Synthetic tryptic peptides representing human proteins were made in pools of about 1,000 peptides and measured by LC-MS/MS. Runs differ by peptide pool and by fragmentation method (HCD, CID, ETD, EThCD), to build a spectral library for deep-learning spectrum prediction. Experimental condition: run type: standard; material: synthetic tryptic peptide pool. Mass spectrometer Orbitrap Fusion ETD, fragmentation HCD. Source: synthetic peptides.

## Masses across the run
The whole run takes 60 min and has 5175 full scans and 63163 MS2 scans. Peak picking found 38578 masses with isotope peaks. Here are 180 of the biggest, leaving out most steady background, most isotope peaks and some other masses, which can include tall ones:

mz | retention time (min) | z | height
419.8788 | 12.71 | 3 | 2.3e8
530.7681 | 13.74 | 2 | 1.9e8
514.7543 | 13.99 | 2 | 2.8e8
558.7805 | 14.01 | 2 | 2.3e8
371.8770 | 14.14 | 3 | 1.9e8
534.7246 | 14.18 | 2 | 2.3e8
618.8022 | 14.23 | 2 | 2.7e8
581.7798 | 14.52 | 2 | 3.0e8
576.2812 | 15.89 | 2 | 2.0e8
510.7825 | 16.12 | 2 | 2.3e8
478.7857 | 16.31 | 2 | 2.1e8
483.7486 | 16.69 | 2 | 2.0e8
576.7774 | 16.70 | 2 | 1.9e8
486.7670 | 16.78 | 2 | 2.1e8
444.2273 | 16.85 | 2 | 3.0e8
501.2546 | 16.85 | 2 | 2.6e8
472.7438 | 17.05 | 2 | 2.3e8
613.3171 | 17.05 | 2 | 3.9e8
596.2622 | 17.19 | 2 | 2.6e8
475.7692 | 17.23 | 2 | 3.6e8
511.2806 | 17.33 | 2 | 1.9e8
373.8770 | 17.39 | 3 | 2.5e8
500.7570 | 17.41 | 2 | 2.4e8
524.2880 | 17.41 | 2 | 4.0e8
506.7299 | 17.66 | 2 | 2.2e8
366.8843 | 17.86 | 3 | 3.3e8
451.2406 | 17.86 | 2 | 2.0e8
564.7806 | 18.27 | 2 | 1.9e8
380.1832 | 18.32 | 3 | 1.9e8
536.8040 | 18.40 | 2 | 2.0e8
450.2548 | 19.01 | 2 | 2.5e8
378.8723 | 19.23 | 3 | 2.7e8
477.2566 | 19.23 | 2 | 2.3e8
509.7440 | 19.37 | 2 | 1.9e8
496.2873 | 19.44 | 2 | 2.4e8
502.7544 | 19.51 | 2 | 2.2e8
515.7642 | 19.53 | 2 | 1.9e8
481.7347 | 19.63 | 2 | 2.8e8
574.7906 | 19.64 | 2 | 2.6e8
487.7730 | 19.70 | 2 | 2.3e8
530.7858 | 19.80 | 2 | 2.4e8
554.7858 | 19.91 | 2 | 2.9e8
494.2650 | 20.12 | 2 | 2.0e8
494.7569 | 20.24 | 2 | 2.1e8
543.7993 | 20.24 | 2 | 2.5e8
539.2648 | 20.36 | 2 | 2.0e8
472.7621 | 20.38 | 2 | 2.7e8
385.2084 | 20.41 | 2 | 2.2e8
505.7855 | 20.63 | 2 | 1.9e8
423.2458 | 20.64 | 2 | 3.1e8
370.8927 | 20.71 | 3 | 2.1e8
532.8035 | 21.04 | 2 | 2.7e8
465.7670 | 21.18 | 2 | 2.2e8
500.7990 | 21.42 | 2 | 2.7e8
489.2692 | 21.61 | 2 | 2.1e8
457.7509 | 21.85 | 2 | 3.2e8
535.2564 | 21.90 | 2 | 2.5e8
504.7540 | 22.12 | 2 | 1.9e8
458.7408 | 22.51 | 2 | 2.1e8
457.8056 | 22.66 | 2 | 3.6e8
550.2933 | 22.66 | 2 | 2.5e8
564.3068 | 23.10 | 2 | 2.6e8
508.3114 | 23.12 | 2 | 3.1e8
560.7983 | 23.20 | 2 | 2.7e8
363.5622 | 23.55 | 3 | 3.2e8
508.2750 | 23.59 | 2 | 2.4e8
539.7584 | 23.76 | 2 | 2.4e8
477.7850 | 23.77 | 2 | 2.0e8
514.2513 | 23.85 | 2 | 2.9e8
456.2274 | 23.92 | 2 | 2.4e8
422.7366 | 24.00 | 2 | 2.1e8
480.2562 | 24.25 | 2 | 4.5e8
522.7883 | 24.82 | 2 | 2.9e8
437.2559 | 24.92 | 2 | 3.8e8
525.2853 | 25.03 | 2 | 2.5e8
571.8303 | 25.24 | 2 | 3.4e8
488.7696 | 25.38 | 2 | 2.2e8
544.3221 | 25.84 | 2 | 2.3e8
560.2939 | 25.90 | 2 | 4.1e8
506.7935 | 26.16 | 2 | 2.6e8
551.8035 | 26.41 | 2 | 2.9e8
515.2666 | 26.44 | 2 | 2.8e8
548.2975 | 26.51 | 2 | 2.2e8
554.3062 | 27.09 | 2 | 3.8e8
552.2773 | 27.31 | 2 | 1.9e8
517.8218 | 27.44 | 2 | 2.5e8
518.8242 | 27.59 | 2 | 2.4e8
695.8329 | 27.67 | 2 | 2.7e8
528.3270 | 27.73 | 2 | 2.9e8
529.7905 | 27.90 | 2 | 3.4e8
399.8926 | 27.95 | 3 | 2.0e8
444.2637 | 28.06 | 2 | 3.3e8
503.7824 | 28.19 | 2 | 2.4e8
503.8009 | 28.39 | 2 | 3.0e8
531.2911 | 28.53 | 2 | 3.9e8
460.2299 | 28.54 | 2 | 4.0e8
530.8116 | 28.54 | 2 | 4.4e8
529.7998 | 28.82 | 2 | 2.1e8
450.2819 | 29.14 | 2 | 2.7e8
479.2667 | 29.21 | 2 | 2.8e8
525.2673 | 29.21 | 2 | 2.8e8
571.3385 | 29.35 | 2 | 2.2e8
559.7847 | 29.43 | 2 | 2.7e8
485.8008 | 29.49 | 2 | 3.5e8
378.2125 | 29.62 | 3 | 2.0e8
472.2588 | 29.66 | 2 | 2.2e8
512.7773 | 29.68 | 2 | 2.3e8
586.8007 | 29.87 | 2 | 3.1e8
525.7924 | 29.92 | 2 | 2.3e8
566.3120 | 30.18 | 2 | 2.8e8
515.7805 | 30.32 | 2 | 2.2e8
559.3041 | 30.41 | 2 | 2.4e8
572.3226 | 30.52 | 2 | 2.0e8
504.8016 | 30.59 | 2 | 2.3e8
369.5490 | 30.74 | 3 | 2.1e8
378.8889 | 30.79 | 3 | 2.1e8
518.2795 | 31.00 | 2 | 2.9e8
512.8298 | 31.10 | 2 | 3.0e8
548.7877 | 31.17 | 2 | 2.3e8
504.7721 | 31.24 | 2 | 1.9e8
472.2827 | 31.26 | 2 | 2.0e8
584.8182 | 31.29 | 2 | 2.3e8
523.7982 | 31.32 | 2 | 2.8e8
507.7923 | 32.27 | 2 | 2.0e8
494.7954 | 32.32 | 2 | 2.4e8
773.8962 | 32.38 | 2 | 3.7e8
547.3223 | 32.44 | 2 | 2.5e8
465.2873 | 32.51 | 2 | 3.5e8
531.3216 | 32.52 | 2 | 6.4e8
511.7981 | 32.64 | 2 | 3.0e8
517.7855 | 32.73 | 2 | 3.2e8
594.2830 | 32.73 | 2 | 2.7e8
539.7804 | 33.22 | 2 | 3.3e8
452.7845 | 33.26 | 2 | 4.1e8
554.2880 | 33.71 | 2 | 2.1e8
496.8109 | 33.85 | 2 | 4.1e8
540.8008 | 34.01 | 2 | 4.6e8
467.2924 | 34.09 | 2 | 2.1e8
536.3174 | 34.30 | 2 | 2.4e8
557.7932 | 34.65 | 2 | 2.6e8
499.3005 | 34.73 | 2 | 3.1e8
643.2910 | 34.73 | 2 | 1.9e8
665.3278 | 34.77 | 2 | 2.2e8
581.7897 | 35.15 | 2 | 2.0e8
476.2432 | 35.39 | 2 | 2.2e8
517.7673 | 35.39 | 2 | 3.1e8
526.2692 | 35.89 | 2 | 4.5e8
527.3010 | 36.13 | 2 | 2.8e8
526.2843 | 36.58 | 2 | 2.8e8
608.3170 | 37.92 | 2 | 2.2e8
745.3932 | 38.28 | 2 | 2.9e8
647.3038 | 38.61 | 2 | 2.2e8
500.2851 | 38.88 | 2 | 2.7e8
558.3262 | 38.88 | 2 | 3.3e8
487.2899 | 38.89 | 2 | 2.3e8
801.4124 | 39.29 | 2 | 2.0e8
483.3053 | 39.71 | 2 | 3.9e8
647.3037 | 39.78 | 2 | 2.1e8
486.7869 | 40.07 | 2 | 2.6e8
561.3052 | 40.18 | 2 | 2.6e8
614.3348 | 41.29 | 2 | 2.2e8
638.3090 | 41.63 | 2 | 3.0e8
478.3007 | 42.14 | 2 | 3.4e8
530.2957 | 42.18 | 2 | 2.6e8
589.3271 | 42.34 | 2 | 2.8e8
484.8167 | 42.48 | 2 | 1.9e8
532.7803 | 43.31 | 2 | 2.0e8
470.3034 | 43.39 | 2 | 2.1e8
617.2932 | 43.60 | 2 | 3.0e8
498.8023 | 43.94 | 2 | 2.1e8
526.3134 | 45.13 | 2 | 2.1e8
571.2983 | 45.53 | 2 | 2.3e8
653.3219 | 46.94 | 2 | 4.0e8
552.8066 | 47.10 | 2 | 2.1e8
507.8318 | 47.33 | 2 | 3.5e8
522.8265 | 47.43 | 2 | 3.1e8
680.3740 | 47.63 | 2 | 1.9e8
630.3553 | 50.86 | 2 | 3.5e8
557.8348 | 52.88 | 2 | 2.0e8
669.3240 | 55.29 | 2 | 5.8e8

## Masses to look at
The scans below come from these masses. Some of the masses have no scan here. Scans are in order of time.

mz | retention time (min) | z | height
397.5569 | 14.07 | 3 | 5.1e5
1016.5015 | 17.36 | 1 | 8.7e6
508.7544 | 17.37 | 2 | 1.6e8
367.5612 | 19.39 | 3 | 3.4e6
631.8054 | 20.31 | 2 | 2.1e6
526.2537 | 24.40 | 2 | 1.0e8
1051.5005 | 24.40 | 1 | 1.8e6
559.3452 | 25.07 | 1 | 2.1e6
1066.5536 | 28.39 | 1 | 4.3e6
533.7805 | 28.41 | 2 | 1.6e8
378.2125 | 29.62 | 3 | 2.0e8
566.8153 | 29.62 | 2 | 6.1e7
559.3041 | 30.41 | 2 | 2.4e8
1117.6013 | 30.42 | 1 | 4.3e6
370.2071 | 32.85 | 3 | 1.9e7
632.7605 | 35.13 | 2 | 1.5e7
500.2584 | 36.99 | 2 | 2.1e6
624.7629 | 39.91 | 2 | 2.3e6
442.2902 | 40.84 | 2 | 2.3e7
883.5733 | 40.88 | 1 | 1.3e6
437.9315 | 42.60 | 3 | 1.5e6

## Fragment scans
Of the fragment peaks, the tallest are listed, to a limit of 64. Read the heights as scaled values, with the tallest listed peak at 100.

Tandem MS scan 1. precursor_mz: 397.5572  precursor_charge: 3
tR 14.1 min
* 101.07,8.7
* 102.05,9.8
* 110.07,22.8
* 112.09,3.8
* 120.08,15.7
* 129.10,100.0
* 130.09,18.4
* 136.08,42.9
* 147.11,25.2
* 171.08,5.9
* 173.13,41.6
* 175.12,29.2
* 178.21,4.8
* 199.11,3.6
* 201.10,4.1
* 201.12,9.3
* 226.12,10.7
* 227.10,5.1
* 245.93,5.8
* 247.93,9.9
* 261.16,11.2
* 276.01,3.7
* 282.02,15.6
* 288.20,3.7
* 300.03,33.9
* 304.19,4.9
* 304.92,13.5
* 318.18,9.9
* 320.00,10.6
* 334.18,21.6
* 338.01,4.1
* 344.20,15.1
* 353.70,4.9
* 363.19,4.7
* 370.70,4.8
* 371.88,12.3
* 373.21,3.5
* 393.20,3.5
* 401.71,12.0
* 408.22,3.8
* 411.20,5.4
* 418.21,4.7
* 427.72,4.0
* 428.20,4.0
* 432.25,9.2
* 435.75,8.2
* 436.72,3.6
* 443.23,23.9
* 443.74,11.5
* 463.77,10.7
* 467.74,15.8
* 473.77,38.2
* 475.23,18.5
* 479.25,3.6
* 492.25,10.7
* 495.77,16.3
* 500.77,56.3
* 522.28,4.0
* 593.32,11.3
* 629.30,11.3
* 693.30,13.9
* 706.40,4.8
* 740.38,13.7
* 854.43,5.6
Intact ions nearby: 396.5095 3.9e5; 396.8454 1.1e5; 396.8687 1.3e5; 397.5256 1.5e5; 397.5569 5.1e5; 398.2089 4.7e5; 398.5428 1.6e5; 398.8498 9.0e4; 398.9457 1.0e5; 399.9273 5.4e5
Labelled peaks: no ion series assigned
Top hit: unknown

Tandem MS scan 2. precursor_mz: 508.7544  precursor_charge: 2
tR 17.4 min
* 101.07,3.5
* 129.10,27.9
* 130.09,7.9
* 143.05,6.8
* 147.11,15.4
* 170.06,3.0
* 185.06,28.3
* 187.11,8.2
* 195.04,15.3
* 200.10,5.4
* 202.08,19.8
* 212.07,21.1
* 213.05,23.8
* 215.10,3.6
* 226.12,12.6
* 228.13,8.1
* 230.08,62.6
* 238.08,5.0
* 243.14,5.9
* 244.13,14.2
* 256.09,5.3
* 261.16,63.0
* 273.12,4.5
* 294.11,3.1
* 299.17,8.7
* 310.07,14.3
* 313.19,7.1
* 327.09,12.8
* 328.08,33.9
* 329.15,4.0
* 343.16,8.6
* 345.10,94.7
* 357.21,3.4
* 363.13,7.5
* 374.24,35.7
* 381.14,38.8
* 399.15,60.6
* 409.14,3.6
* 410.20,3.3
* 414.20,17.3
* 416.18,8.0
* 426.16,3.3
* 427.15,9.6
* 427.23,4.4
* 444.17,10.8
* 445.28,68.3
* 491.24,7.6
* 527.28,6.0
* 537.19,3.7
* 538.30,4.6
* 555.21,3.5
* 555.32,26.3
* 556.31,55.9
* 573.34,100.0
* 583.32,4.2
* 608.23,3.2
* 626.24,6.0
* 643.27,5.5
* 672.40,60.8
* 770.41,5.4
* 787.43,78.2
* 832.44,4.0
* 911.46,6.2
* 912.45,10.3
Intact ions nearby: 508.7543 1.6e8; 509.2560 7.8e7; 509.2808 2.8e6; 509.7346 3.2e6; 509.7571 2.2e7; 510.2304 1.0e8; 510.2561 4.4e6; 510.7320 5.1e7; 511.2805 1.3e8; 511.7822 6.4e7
Labelled peaks: y1 = 147.11, y2 = 261.16, y3 = 374.24, y4 = 445.28, y5 = 573.34, y6 = 672.40, y7 = 787.43, b2 = 230.08, b3 = 345.10, b4 = 444.17, b6 = 643.27, y1-H2O = 129.10, y1-NH3 = 130.09, y2-H2O = 243.14, y2-NH3 = 244.13, y3-NH3 = 357.21, y5-NH3 = 556.31, y7-NH3 = 770.41, b2-H2O = 212.07, b2-NH3 = 213.05, b3-H2O = 327.09, b3-NH3 = 328.08, b4-H2O = 426.16, b4-NH3 = 427.15, b6-NH3 = 626.24, a2 = 202.08, a4 = 416.18, int DV-CO = 187.11, int QA = 200.10, int DV = 215.10, int VQ = 228.13, int VQA = 299.17, int QAL = 313.19, int NDV = 329.15, int DVQ = 343.16, int DVQA = 414.20, int QALN = 427.23, immonium Q = 101.07
Top hit: DNDVQALNK
Reliability: 99%

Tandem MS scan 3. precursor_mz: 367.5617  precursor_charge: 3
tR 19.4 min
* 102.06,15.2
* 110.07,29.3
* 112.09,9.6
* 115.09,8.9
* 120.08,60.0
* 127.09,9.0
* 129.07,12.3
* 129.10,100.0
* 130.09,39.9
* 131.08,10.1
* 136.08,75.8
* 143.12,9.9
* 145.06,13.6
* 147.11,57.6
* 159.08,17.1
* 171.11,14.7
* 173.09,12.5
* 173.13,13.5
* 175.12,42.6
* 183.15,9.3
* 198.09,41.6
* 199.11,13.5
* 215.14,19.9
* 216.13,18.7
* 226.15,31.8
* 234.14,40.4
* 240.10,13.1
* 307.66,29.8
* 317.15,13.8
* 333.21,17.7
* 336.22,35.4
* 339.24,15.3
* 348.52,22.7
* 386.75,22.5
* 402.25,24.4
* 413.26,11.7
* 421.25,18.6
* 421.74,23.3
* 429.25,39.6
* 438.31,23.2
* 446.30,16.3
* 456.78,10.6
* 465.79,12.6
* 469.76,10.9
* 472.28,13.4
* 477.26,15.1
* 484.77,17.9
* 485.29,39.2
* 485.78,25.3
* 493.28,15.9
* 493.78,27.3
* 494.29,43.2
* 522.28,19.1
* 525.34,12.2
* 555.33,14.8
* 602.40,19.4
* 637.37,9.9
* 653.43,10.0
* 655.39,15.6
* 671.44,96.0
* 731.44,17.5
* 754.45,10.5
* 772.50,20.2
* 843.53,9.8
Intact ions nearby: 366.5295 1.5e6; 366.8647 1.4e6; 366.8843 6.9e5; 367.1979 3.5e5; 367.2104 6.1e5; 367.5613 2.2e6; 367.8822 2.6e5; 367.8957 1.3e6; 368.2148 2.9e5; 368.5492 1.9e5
Labelled peaks: y1 = 147.11, y2 = 234.14, y3 = 333.21, y4 = 446.30, y6 = 671.44, y6(2+) = 336.22, y7 = 772.50, y7(2+) = 386.75, y8 = 843.53, y9(2+) = 465.79, y10(2+) = 494.29, b2 = 171.11, y1-H2O = 129.10, y1-NH3 = 130.09, y2-H2O = 216.13, y4-NH3(2+) = 215.14, y6-H2O = 653.43, y8-H2O(2+) = 413.26, y9-H2O(2+) = 456.78, y10-H2O(2+) = 485.29, y10-NH3(2+) = 485.78, b7-H2O = 637.37, a2 = 143.12, int GSAT = 317.15, int PKI = 339.24, int PKIV = 438.31, int PKIVS = 525.34
Top hit: LGSATPKIVSK
Reliability: 98%

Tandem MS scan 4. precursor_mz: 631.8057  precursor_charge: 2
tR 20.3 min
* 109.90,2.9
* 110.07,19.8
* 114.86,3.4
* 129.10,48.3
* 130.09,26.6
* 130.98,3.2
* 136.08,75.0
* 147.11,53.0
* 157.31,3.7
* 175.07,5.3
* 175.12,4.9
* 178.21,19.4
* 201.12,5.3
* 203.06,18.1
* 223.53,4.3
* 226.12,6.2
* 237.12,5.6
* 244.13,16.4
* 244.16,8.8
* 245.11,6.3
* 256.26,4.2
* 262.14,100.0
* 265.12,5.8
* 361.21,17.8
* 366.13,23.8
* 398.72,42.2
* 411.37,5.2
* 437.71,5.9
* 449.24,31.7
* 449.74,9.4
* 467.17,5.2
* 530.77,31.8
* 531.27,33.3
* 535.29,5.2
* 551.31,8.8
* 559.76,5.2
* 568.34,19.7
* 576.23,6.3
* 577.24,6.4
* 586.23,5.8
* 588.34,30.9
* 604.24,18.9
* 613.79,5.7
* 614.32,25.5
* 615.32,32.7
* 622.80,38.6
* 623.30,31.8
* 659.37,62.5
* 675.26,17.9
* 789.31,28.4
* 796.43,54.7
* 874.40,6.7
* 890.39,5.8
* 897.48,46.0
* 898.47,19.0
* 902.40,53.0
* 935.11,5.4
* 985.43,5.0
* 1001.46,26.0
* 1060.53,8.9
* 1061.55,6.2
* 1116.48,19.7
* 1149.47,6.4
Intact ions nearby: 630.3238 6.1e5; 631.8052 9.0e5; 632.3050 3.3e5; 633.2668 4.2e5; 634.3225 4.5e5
Labelled peaks: y1 = 147.11, y2 = 262.14, y3 = 361.21, y5 = 588.34, y6 = 659.37, y7 = 796.43, y7(2+) = 398.72, y8 = 897.48, y8(2+) = 449.24, y9 = 1060.53, y9(2+) = 530.77, b2 = 203.06, b3 = 366.13, b4 = 467.17, b5 = 604.24, b6 = 675.26, b7 = 789.31, b8 = 902.40, b9 = 1001.46, b10 = 1116.48, y1-H2O = 129.10, y1-NH3 = 130.09, y2-H2O = 244.13, y2-NH3 = 245.11, b5-H2O = 586.23, a2 = 175.07, a8 = 874.40, parent-H2O(2+) = 622.80, parent-NH3(2+) = 623.30, int YT-CO = 237.12, int YT = 265.12, immonium H = 110.07, immonium Y = 136.08, y8(2+)+i = 449.74, y9(2+)+i = 531.27, y9+i = 1061.55
Top hit: SDYTHANLVDK
Reliability: 99%

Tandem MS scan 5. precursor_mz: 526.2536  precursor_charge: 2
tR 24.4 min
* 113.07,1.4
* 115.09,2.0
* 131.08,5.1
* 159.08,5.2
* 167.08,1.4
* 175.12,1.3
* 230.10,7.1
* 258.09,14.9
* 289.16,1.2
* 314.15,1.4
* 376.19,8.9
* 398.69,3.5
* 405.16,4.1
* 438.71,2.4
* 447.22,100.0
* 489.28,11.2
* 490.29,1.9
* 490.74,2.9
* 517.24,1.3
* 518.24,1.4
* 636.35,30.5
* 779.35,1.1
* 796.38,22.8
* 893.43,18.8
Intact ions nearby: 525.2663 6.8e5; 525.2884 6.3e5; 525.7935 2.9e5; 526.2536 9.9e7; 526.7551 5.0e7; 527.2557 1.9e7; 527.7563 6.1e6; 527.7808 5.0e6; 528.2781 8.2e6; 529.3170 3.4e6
Labelled peaks: y1 = 175.12, y2 = 289.16, y3 = 376.19, y4 = 489.28, y5 = 636.35, y6 = 796.38, y6(2+) = 398.69, y7 = 893.43, y7(2+) = 447.22, y8(2+) = 490.74, b2 = 159.08, y6-NH3 = 779.35, y7-NH3(2+) = 438.71, a2 = 131.08, parent-H2O(2+) = 517.24, int PC(+57.02)-CO = 230.10, int PC(+57.02) = 258.09, int PC(+57.02)F = 405.16, int PC(+57.02)FI = 518.24, y4+i = 490.29
Top hit: ASPC(+57.02)FISNR
Reliability: 99%

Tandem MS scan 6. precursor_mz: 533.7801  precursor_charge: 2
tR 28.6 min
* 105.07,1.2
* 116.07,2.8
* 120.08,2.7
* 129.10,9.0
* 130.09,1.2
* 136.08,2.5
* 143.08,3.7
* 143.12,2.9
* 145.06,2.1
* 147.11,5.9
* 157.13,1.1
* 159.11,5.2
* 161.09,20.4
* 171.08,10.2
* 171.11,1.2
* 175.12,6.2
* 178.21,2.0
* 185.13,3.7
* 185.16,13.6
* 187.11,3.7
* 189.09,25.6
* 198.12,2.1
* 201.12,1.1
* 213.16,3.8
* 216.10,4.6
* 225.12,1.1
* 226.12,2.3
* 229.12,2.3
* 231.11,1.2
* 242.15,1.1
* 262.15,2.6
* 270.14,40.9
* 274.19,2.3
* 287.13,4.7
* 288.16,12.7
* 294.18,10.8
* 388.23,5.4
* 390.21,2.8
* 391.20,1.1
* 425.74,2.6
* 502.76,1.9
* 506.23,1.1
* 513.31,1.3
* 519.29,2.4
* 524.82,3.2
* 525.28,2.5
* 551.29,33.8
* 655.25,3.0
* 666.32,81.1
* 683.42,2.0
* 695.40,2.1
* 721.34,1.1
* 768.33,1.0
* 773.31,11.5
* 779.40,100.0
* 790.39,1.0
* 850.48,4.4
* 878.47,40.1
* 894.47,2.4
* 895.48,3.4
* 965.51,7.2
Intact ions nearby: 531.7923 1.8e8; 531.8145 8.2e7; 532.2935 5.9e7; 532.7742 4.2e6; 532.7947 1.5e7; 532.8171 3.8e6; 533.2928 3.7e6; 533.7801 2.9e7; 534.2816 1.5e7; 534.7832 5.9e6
Labelled peaks: y1 = 175.12, y2 = 274.19, y3 = 388.23, y4 = 551.29, y5 = 666.32, y6 = 779.40, y6(2+) = 390.21, y7 = 878.47, y8 = 965.51, b2 = 189.09, b3 = 288.16, b2-H2O = 171.08, b3-H2O = 270.14, a2 = 161.09, int SV-CO = 159.11, int VI-CO = 185.16, int SV = 187.11, int ID-CO = 201.12, int VI = 213.16, int ID = 229.12, int IDYN = 506.23, immonium Y = 136.08
Top hit: TSVIDYNVR
Reliability: 99%

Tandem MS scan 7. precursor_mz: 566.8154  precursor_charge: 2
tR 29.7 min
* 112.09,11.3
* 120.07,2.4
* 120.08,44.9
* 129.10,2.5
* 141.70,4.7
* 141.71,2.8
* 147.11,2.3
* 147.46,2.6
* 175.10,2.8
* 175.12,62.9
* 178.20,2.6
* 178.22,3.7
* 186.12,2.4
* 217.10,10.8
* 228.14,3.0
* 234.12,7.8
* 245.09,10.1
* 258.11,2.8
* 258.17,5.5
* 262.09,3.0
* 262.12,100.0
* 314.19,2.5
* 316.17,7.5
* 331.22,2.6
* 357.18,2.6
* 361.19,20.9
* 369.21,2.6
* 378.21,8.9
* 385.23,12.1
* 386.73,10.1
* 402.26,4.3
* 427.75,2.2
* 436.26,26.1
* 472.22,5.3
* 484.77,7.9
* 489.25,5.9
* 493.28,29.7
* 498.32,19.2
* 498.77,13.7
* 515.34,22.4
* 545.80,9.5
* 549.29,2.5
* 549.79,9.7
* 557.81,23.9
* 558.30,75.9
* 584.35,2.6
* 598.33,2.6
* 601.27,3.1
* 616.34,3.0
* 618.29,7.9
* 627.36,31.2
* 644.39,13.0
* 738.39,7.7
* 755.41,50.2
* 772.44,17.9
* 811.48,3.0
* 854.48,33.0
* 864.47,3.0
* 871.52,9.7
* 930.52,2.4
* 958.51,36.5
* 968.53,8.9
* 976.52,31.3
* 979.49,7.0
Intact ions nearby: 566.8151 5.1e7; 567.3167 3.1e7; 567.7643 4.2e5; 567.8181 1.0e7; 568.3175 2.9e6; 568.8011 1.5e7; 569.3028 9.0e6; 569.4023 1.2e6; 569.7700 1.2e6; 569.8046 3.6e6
Labelled peaks: y1 = 175.12, y2 = 331.22, y3 = 402.26, y4 = 515.34, y4(2+) = 258.17, y5 = 644.39, y6 = 772.44, y6(2+) = 386.73, y7 = 871.52, y7(2+) = 436.26, y8(2+) = 493.28, b2 = 262.12, b3 = 361.19, b4 = 489.25, b5 = 618.29, b8 = 958.51, y2-NH3 = 314.19, y3-NH3 = 385.23, y4-NH3 = 498.32, y5-NH3 = 627.36, y6-NH3 = 755.41, y6-NH3(2+) = 378.21, y7-NH3 = 854.48, y7-NH3(2+) = 427.75, y8-NH3 = 968.53, y8-NH3(2+) = 484.77, b2-NH3 = 245.09, b4-NH3 = 472.22, b5-NH3 = 601.27, a2 = 234.12, a8 = 930.52, parent-H2O(2+) = 557.81, parent-NH3(2+) = 558.30, int VQ = 228.14, int QE = 258.11, int VQE = 357.18, immonium R-NH3 = 112.09, immonium F = 120.08
Top hit: FNVQELARR
Reliability: 99%

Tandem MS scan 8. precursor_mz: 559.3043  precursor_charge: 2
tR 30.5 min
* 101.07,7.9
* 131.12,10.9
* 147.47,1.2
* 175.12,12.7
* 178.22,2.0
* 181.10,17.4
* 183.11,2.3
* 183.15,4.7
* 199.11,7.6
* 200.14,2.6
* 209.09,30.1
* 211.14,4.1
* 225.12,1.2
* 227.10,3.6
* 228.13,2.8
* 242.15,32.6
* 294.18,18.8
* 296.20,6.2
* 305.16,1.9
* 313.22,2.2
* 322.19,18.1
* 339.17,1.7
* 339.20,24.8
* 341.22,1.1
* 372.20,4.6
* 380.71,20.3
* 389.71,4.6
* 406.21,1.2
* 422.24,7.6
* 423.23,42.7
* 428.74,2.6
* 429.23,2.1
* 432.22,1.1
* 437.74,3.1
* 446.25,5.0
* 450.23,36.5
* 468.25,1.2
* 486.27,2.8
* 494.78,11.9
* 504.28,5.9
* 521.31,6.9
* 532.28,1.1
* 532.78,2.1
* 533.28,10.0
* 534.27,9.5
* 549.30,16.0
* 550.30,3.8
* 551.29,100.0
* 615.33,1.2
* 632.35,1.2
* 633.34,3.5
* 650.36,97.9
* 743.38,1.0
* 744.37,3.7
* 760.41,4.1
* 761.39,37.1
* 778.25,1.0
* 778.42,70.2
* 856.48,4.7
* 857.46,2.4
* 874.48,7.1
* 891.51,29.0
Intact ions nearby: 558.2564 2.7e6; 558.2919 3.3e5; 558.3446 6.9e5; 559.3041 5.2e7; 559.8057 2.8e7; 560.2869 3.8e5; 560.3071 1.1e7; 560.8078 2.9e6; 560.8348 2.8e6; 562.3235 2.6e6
Labelled peaks: y1 = 175.12, y2 = 322.19, y3 = 423.23, y4 = 551.29, y5 = 650.36, y6 = 778.42, y6(2+) = 389.71, y7 = 891.51, y7(2+) = 446.25, y8(2+) = 494.78, b2 = 227.10, b4 = 468.25, y2-NH3 = 305.16, y3-NH3 = 406.21, y4-H2O = 533.28, y4-NH3 = 534.27, y5-H2O = 632.35, y5-NH3 = 633.34, y6-H2O = 760.41, y6-NH3 = 761.39, y6-H2O(2+) = 380.71, y7-NH3 = 874.48, y7-NH3(2+) = 437.74, y8-NH3(2+) = 486.27, b2-H2O = 209.09, b4-H2O = 450.23, b5-H2O = 549.30, a2 = 199.11, parent-H2O(2+) = 550.30, int PI-CO = 183.15, int QV-CO = 200.14, int PI = 211.14, int QV = 228.13, int IQ = 242.15, int PIQ = 339.20, int IQV = 341.22, immonium Q = 101.07
Top hit: EPIQVQTFR
Reliability: 99%

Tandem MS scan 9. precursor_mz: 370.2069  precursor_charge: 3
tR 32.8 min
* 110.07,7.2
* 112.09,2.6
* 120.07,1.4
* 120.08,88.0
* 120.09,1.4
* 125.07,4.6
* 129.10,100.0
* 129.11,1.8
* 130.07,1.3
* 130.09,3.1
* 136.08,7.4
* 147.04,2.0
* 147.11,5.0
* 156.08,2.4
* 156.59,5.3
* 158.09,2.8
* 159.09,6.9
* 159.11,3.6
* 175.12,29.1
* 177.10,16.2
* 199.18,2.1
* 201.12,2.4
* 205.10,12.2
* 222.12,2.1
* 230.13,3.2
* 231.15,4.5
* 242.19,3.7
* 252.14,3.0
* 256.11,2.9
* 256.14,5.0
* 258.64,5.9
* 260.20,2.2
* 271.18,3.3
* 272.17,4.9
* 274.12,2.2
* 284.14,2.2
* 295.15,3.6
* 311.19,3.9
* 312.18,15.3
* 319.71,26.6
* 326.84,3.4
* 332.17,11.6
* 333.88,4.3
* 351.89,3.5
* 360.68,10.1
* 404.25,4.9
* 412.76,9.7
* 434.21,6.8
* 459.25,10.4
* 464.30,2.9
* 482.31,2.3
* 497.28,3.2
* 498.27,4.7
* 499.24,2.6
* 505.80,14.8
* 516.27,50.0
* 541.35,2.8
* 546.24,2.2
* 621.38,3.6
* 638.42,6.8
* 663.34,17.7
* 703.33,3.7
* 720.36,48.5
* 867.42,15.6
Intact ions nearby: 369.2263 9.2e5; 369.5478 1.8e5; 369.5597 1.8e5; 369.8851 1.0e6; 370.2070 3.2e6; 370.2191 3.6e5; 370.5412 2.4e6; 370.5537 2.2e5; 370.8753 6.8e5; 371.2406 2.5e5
Labelled peaks: y1 = 175.12, y2 = 312.18, y2(2+) = 156.59, y3 = 459.25, y3(2+) = 230.13, y4 = 516.27, y4(2+) = 258.64, y5 = 663.34, y5(2+) = 332.17, y6 = 720.36, y6(2+) = 360.68, y7 = 867.42, y7(2+) = 434.21, y8(2+) = 498.27, b2 = 242.19, y1-NH3 = 158.09, y2-NH3 = 295.15, y4-NH3 = 499.24, y6-NH3 = 703.33, int FG-CO = 177.10, int FG = 205.10, immonium H = 110.07, immonium R-NH3 = 112.09, immonium F = 120.08, immonium R = 129.11
Top hit: LKFGFGFHR
Reliability: 99%

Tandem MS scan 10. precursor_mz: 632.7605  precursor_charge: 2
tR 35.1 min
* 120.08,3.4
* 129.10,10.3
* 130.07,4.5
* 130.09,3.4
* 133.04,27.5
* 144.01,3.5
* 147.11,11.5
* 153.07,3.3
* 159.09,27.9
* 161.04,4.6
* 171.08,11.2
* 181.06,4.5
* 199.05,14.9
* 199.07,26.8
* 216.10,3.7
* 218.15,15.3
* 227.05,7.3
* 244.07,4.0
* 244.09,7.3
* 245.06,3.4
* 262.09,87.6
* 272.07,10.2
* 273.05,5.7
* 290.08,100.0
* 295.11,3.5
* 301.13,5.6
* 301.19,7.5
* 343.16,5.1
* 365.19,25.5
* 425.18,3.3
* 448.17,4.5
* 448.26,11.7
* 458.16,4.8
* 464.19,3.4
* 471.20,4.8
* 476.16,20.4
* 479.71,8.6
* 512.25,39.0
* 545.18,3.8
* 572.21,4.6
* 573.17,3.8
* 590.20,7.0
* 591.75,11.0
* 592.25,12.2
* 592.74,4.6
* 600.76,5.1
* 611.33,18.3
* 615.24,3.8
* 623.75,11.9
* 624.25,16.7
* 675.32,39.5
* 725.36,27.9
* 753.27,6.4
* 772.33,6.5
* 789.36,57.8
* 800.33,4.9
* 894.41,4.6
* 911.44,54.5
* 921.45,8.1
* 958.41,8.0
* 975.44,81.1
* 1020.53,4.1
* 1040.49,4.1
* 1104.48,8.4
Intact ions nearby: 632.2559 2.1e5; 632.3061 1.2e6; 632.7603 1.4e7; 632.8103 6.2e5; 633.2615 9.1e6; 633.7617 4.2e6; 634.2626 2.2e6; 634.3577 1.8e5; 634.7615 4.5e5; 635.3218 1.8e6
Labelled peaks: y1 = 147.11, y2 = 218.15, y3 = 365.19, y4 = 512.25, y5 = 675.32, y6 = 789.36, y7 = 975.44, y8 = 1104.48, b2 = 290.08, b3 = 476.16, b4 = 590.20, b5 = 753.27, y1-H2O = 129.10, y1-NH3 = 130.09, y3-CH4SO = 301.19, y4-CH4SO = 448.26, y5-CH4SO = 611.33, y6-CH4SO = 725.36, y6-NH3 = 772.33, y7-CH4SO = 911.44, y7-NH3 = 958.41, y7-NH3(2+) = 479.71, y8-CH4SO = 1040.49, b2-H2O = 272.07, b4-NH3 = 573.17, a1 = 133.04, a2 = 262.09, parent-CH4SO(2+) = 600.76, parent-H2O(2+) = 623.75, parent-NH3(2+) = 624.25, int FM(+15.99) = 295.11, int WN = 301.13, int NYF = 425.18, int WNY = 464.19, int NYFM(+15.99) = 572.21, immonium F = 120.08, immonium W = 159.09
Top hit: C(+57.02)EWNYFM(+15.99)AK
Reliability: 99%

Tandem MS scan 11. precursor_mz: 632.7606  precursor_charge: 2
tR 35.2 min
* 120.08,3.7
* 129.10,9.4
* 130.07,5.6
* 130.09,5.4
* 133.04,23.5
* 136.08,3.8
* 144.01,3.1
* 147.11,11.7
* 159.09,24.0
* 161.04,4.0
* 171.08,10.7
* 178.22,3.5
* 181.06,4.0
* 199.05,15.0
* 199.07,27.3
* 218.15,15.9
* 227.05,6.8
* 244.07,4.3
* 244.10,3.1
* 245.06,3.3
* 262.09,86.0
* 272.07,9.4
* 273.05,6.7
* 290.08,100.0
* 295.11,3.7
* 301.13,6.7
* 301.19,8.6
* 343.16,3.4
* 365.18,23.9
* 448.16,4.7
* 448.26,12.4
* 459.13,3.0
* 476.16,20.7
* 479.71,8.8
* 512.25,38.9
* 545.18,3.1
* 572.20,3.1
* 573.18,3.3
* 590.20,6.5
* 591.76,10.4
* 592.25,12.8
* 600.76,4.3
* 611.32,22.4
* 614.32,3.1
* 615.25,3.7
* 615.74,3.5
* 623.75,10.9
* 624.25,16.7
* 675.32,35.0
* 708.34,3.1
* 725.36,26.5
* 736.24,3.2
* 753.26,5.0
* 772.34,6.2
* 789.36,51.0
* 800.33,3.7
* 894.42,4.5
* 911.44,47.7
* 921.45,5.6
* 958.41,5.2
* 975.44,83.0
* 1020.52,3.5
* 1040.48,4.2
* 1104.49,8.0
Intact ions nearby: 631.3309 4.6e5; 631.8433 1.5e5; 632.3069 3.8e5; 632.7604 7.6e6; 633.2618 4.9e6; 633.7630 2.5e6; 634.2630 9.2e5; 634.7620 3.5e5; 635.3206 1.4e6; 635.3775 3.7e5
The same precursor as scan 10 and at about the same time. The peaks in common include that scan's y1, y2, y3, y4, y5, y6, y7 and y8.
Labelled peaks: y1 = 147.11, y2 = 218.15, y3 = 365.18, y4 = 512.25, y5 = 675.32, y6 = 789.36, y7 = 975.44, y8 = 1104.49, b2 = 290.08, b3 = 476.16, b4 = 590.20, b5 = 753.26, y1-H2O = 129.10, y1-NH3 = 130.09, y3-CH4SO = 301.19, y4-CH4SO = 448.26, y5-CH4SO = 611.32, y6-CH4SO = 725.36, y6-NH3 = 772.34, y7-CH4SO = 911.44, y7-NH3 = 958.41, y7-NH3(2+) = 479.71, y8-CH4SO = 1040.48, b2-H2O = 272.07, b4-NH3 = 573.18, b5-NH3 = 736.24, a1 = 133.04, a2 = 262.09, a3 = 448.16, parent-CH4SO(2+) = 600.76, parent-H2O(2+) = 623.75, parent-NH3(2+) = 624.25, int FM(+15.99) = 295.11, int WN = 301.13, immonium F = 120.08, immonium Y = 136.08, immonium W = 159.09
Top hit: C(+57.02)EWNYFM(+15.99)AK
Reliability: 99%

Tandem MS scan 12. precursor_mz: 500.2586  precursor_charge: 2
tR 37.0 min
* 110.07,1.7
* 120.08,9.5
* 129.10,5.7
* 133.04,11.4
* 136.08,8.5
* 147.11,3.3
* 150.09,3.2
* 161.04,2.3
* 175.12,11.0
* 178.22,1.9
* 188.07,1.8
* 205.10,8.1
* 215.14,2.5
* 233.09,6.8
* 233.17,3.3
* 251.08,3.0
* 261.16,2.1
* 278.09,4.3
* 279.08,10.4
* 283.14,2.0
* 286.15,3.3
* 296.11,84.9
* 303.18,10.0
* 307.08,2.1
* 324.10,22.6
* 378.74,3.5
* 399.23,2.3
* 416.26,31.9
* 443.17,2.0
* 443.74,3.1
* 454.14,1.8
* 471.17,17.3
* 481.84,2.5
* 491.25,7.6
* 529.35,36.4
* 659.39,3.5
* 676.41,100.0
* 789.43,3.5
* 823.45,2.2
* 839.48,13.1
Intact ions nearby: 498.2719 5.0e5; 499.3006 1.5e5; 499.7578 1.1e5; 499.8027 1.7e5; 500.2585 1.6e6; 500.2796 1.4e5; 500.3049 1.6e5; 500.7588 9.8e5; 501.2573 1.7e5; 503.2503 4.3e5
Labelled peaks: y1 = 175.12, y2 = 303.18, y3 = 416.26, y4 = 529.35, y5 = 676.41, y6 = 839.48, b2 = 324.10, b3 = 471.17, y2-NH3 = 286.15, y3-NH3 = 399.23, y5-NH3 = 659.39, a1 = 133.04, a2 = 296.11, a3 = 443.17, parent-H2O(2+) = 491.25, int FI-CO = 233.17, int FI = 261.16, immonium F = 120.08, immonium Y = 136.08
Top hit: C(+57.02)YFILQR
Reliability: 99%

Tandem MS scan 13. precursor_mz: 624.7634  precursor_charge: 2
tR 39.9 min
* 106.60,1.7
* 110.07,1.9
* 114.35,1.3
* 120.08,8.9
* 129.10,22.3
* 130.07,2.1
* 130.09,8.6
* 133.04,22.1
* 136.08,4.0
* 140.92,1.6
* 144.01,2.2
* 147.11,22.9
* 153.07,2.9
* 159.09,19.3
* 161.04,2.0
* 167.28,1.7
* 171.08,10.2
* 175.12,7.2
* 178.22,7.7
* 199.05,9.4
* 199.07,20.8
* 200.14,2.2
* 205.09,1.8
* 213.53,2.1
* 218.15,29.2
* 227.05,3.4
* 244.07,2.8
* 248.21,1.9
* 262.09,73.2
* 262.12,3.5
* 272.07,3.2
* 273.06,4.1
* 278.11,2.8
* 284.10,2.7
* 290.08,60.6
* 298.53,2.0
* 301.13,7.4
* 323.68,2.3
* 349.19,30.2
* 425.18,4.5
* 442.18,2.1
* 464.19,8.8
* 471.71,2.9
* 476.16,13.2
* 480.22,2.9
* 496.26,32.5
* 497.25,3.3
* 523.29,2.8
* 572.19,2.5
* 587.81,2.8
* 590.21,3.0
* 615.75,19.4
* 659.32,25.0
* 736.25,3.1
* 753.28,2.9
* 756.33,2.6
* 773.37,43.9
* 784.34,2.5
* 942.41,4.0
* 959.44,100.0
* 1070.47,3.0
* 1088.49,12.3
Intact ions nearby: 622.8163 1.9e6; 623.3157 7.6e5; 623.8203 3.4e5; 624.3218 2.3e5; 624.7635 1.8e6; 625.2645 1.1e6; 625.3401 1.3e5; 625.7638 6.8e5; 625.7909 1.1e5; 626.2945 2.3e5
Against scan 10, the neutral mass is about 15.99 Da lighter. Shared peaks include that scan's b2, b3, b4, b5, y1 and y2. Shifted by that mass: scan 10's y3 to 349.19, y4 to 496.26, y5 to 659.32, y6 to 773.37, y7 to 959.44.
Labelled peaks: y1 = 147.11, y2 = 218.15, y3 = 349.19, y4 = 496.26, y5 = 659.32, y6 = 773.37, y7 = 959.44, y7(2+) = 480.22, y8 = 1088.49, b2 = 290.08, b3 = 476.16, b4 = 590.21, b5 = 753.28, y1-H2O = 129.10, y1-NH3 = 130.09, y2-H2O = 200.14, y6-NH3 = 756.33, y7-NH3 = 942.41, y7-NH3(2+) = 471.71, y8-H2O = 1070.47, b2-H2O = 272.07, b4-H2O = 572.19, b5-NH3 = 736.25, a1 = 133.04, a2 = 262.09, int NY = 278.11, int WN = 301.13, int NYF = 425.18, int YFM = 442.18, int WNY = 464.19, immonium F = 120.08, immonium Y = 136.08, immonium W = 159.09
Top hit: C(+57.02)EWNYFMAK
Reliability: 99%

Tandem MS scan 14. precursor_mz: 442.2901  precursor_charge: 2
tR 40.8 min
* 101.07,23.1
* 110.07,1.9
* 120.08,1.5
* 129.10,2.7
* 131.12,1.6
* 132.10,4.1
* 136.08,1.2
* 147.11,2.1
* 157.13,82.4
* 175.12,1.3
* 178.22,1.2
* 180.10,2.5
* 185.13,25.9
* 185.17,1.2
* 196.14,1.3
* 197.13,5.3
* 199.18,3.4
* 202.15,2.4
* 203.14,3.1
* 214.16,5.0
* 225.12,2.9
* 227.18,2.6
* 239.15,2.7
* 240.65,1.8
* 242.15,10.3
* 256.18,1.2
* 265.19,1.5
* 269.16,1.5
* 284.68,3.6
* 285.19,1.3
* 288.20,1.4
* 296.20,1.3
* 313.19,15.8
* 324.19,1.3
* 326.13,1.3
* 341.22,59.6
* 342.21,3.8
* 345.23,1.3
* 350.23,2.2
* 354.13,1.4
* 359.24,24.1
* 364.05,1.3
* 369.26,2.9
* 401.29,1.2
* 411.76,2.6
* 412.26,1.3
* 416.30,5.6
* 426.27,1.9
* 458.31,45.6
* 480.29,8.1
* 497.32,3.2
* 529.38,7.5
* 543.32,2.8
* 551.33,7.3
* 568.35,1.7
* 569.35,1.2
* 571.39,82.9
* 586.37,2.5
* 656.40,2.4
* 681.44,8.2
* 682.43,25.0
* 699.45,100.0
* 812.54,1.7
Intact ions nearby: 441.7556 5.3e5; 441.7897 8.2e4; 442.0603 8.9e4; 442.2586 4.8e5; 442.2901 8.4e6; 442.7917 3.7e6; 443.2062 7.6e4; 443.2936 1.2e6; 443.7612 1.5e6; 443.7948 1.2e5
Labelled peaks: y1 = 132.10, y2 = 203.14, y3 = 359.24, y4 = 458.31, y5 = 571.39, y6 = 699.45, y6(2+) = 350.23, y7 = 812.54, b2 = 185.13, b3 = 313.19, b4 = 426.27, b6 = 681.44, b6(2+) = 341.22, y3-NH3 = 342.21, y6-NH3 = 682.43, a2 = 157.13, a3 = 285.19, int LQ-CO = 214.16, int LQ = 242.15, int VR = 256.18, int LVR = 369.26, int QLVR = 497.32, immonium Q = 101.07
Top hit: ALQLVRAL
Reliability: 99%

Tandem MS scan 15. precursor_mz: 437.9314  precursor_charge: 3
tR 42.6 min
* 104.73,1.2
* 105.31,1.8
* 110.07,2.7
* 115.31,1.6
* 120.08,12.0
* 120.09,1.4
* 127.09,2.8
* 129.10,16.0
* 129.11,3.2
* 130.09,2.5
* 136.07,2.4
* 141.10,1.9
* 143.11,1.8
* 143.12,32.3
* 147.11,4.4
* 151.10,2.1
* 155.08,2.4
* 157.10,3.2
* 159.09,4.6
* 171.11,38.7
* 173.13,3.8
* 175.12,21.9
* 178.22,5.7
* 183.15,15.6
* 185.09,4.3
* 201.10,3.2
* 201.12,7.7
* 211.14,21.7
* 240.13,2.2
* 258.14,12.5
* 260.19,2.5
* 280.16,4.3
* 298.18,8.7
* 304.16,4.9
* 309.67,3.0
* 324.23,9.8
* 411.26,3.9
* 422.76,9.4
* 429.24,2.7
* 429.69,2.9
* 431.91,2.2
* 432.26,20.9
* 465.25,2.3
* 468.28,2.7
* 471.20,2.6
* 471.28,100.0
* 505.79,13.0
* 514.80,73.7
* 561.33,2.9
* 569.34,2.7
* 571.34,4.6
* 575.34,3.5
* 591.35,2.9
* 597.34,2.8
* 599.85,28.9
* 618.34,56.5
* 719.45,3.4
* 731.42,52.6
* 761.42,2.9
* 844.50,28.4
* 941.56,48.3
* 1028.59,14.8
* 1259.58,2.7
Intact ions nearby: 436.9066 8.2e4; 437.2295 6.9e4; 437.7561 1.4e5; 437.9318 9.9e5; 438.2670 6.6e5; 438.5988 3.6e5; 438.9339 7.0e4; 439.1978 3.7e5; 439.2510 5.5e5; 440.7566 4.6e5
Labelled peaks: y1 = 175.12, y2 = 304.16, y3 = 432.26, y4 = 618.34, y4(2+) = 309.67, y5 = 731.42, y6 = 844.50, y6(2+) = 422.76, y7 = 941.56, y7(2+) = 471.28, y8 = 1028.59, y8(2+) = 514.80, y9(2+) = 571.34, y10(2+) = 599.85, b2 = 171.11, b5 = 468.28, y8-H2O(2+) = 505.79, a2 = 143.12, int SP-CO = 157.10, int LS-CO = 173.13, int PL-CO = 183.15, int SP = 185.09, int LS = 201.12, int PL = 211.14, int KE-H2O = 240.13, int KE = 258.14, int LSP-H2O = 280.16, int LSP = 298.18, int PLL = 324.23, int LSPL = 411.26, immonium R = 129.11, immonium W = 159.09
Top hit: LGLSPLLWKER
Reliability: 99%

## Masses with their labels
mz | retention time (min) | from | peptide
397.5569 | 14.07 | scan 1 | unassigned
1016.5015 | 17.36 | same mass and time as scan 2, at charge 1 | DNDVQALNK
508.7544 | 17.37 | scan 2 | DNDVQALNK
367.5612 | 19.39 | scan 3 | LGSATPKIVSK
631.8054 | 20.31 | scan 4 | SDYTHANLVDK
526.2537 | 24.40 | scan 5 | ASPC(+57.02)FISNR
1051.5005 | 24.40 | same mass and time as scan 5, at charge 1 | ASPC(+57.02)FISNR
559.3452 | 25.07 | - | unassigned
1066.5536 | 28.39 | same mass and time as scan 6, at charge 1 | TSVIDYNVR
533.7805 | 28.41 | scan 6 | TSVIDYNVR
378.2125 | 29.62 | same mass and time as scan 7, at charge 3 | FNVQELARR
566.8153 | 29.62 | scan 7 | FNVQELARR
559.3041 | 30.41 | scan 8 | EPIQVQTFR
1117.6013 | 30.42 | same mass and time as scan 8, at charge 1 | EPIQVQTFR
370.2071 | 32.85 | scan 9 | LKFGFGFHR
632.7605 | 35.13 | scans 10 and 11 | C(+57.02)EWNYFM(+15.99)AK
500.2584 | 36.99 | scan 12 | C(+57.02)YFILQR
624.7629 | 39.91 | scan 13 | C(+57.02)EWNYFMAK
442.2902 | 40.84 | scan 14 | ALQLVRAL
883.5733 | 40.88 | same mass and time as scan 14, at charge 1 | ALQLVRAL
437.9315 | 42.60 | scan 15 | LGLSPLLWKER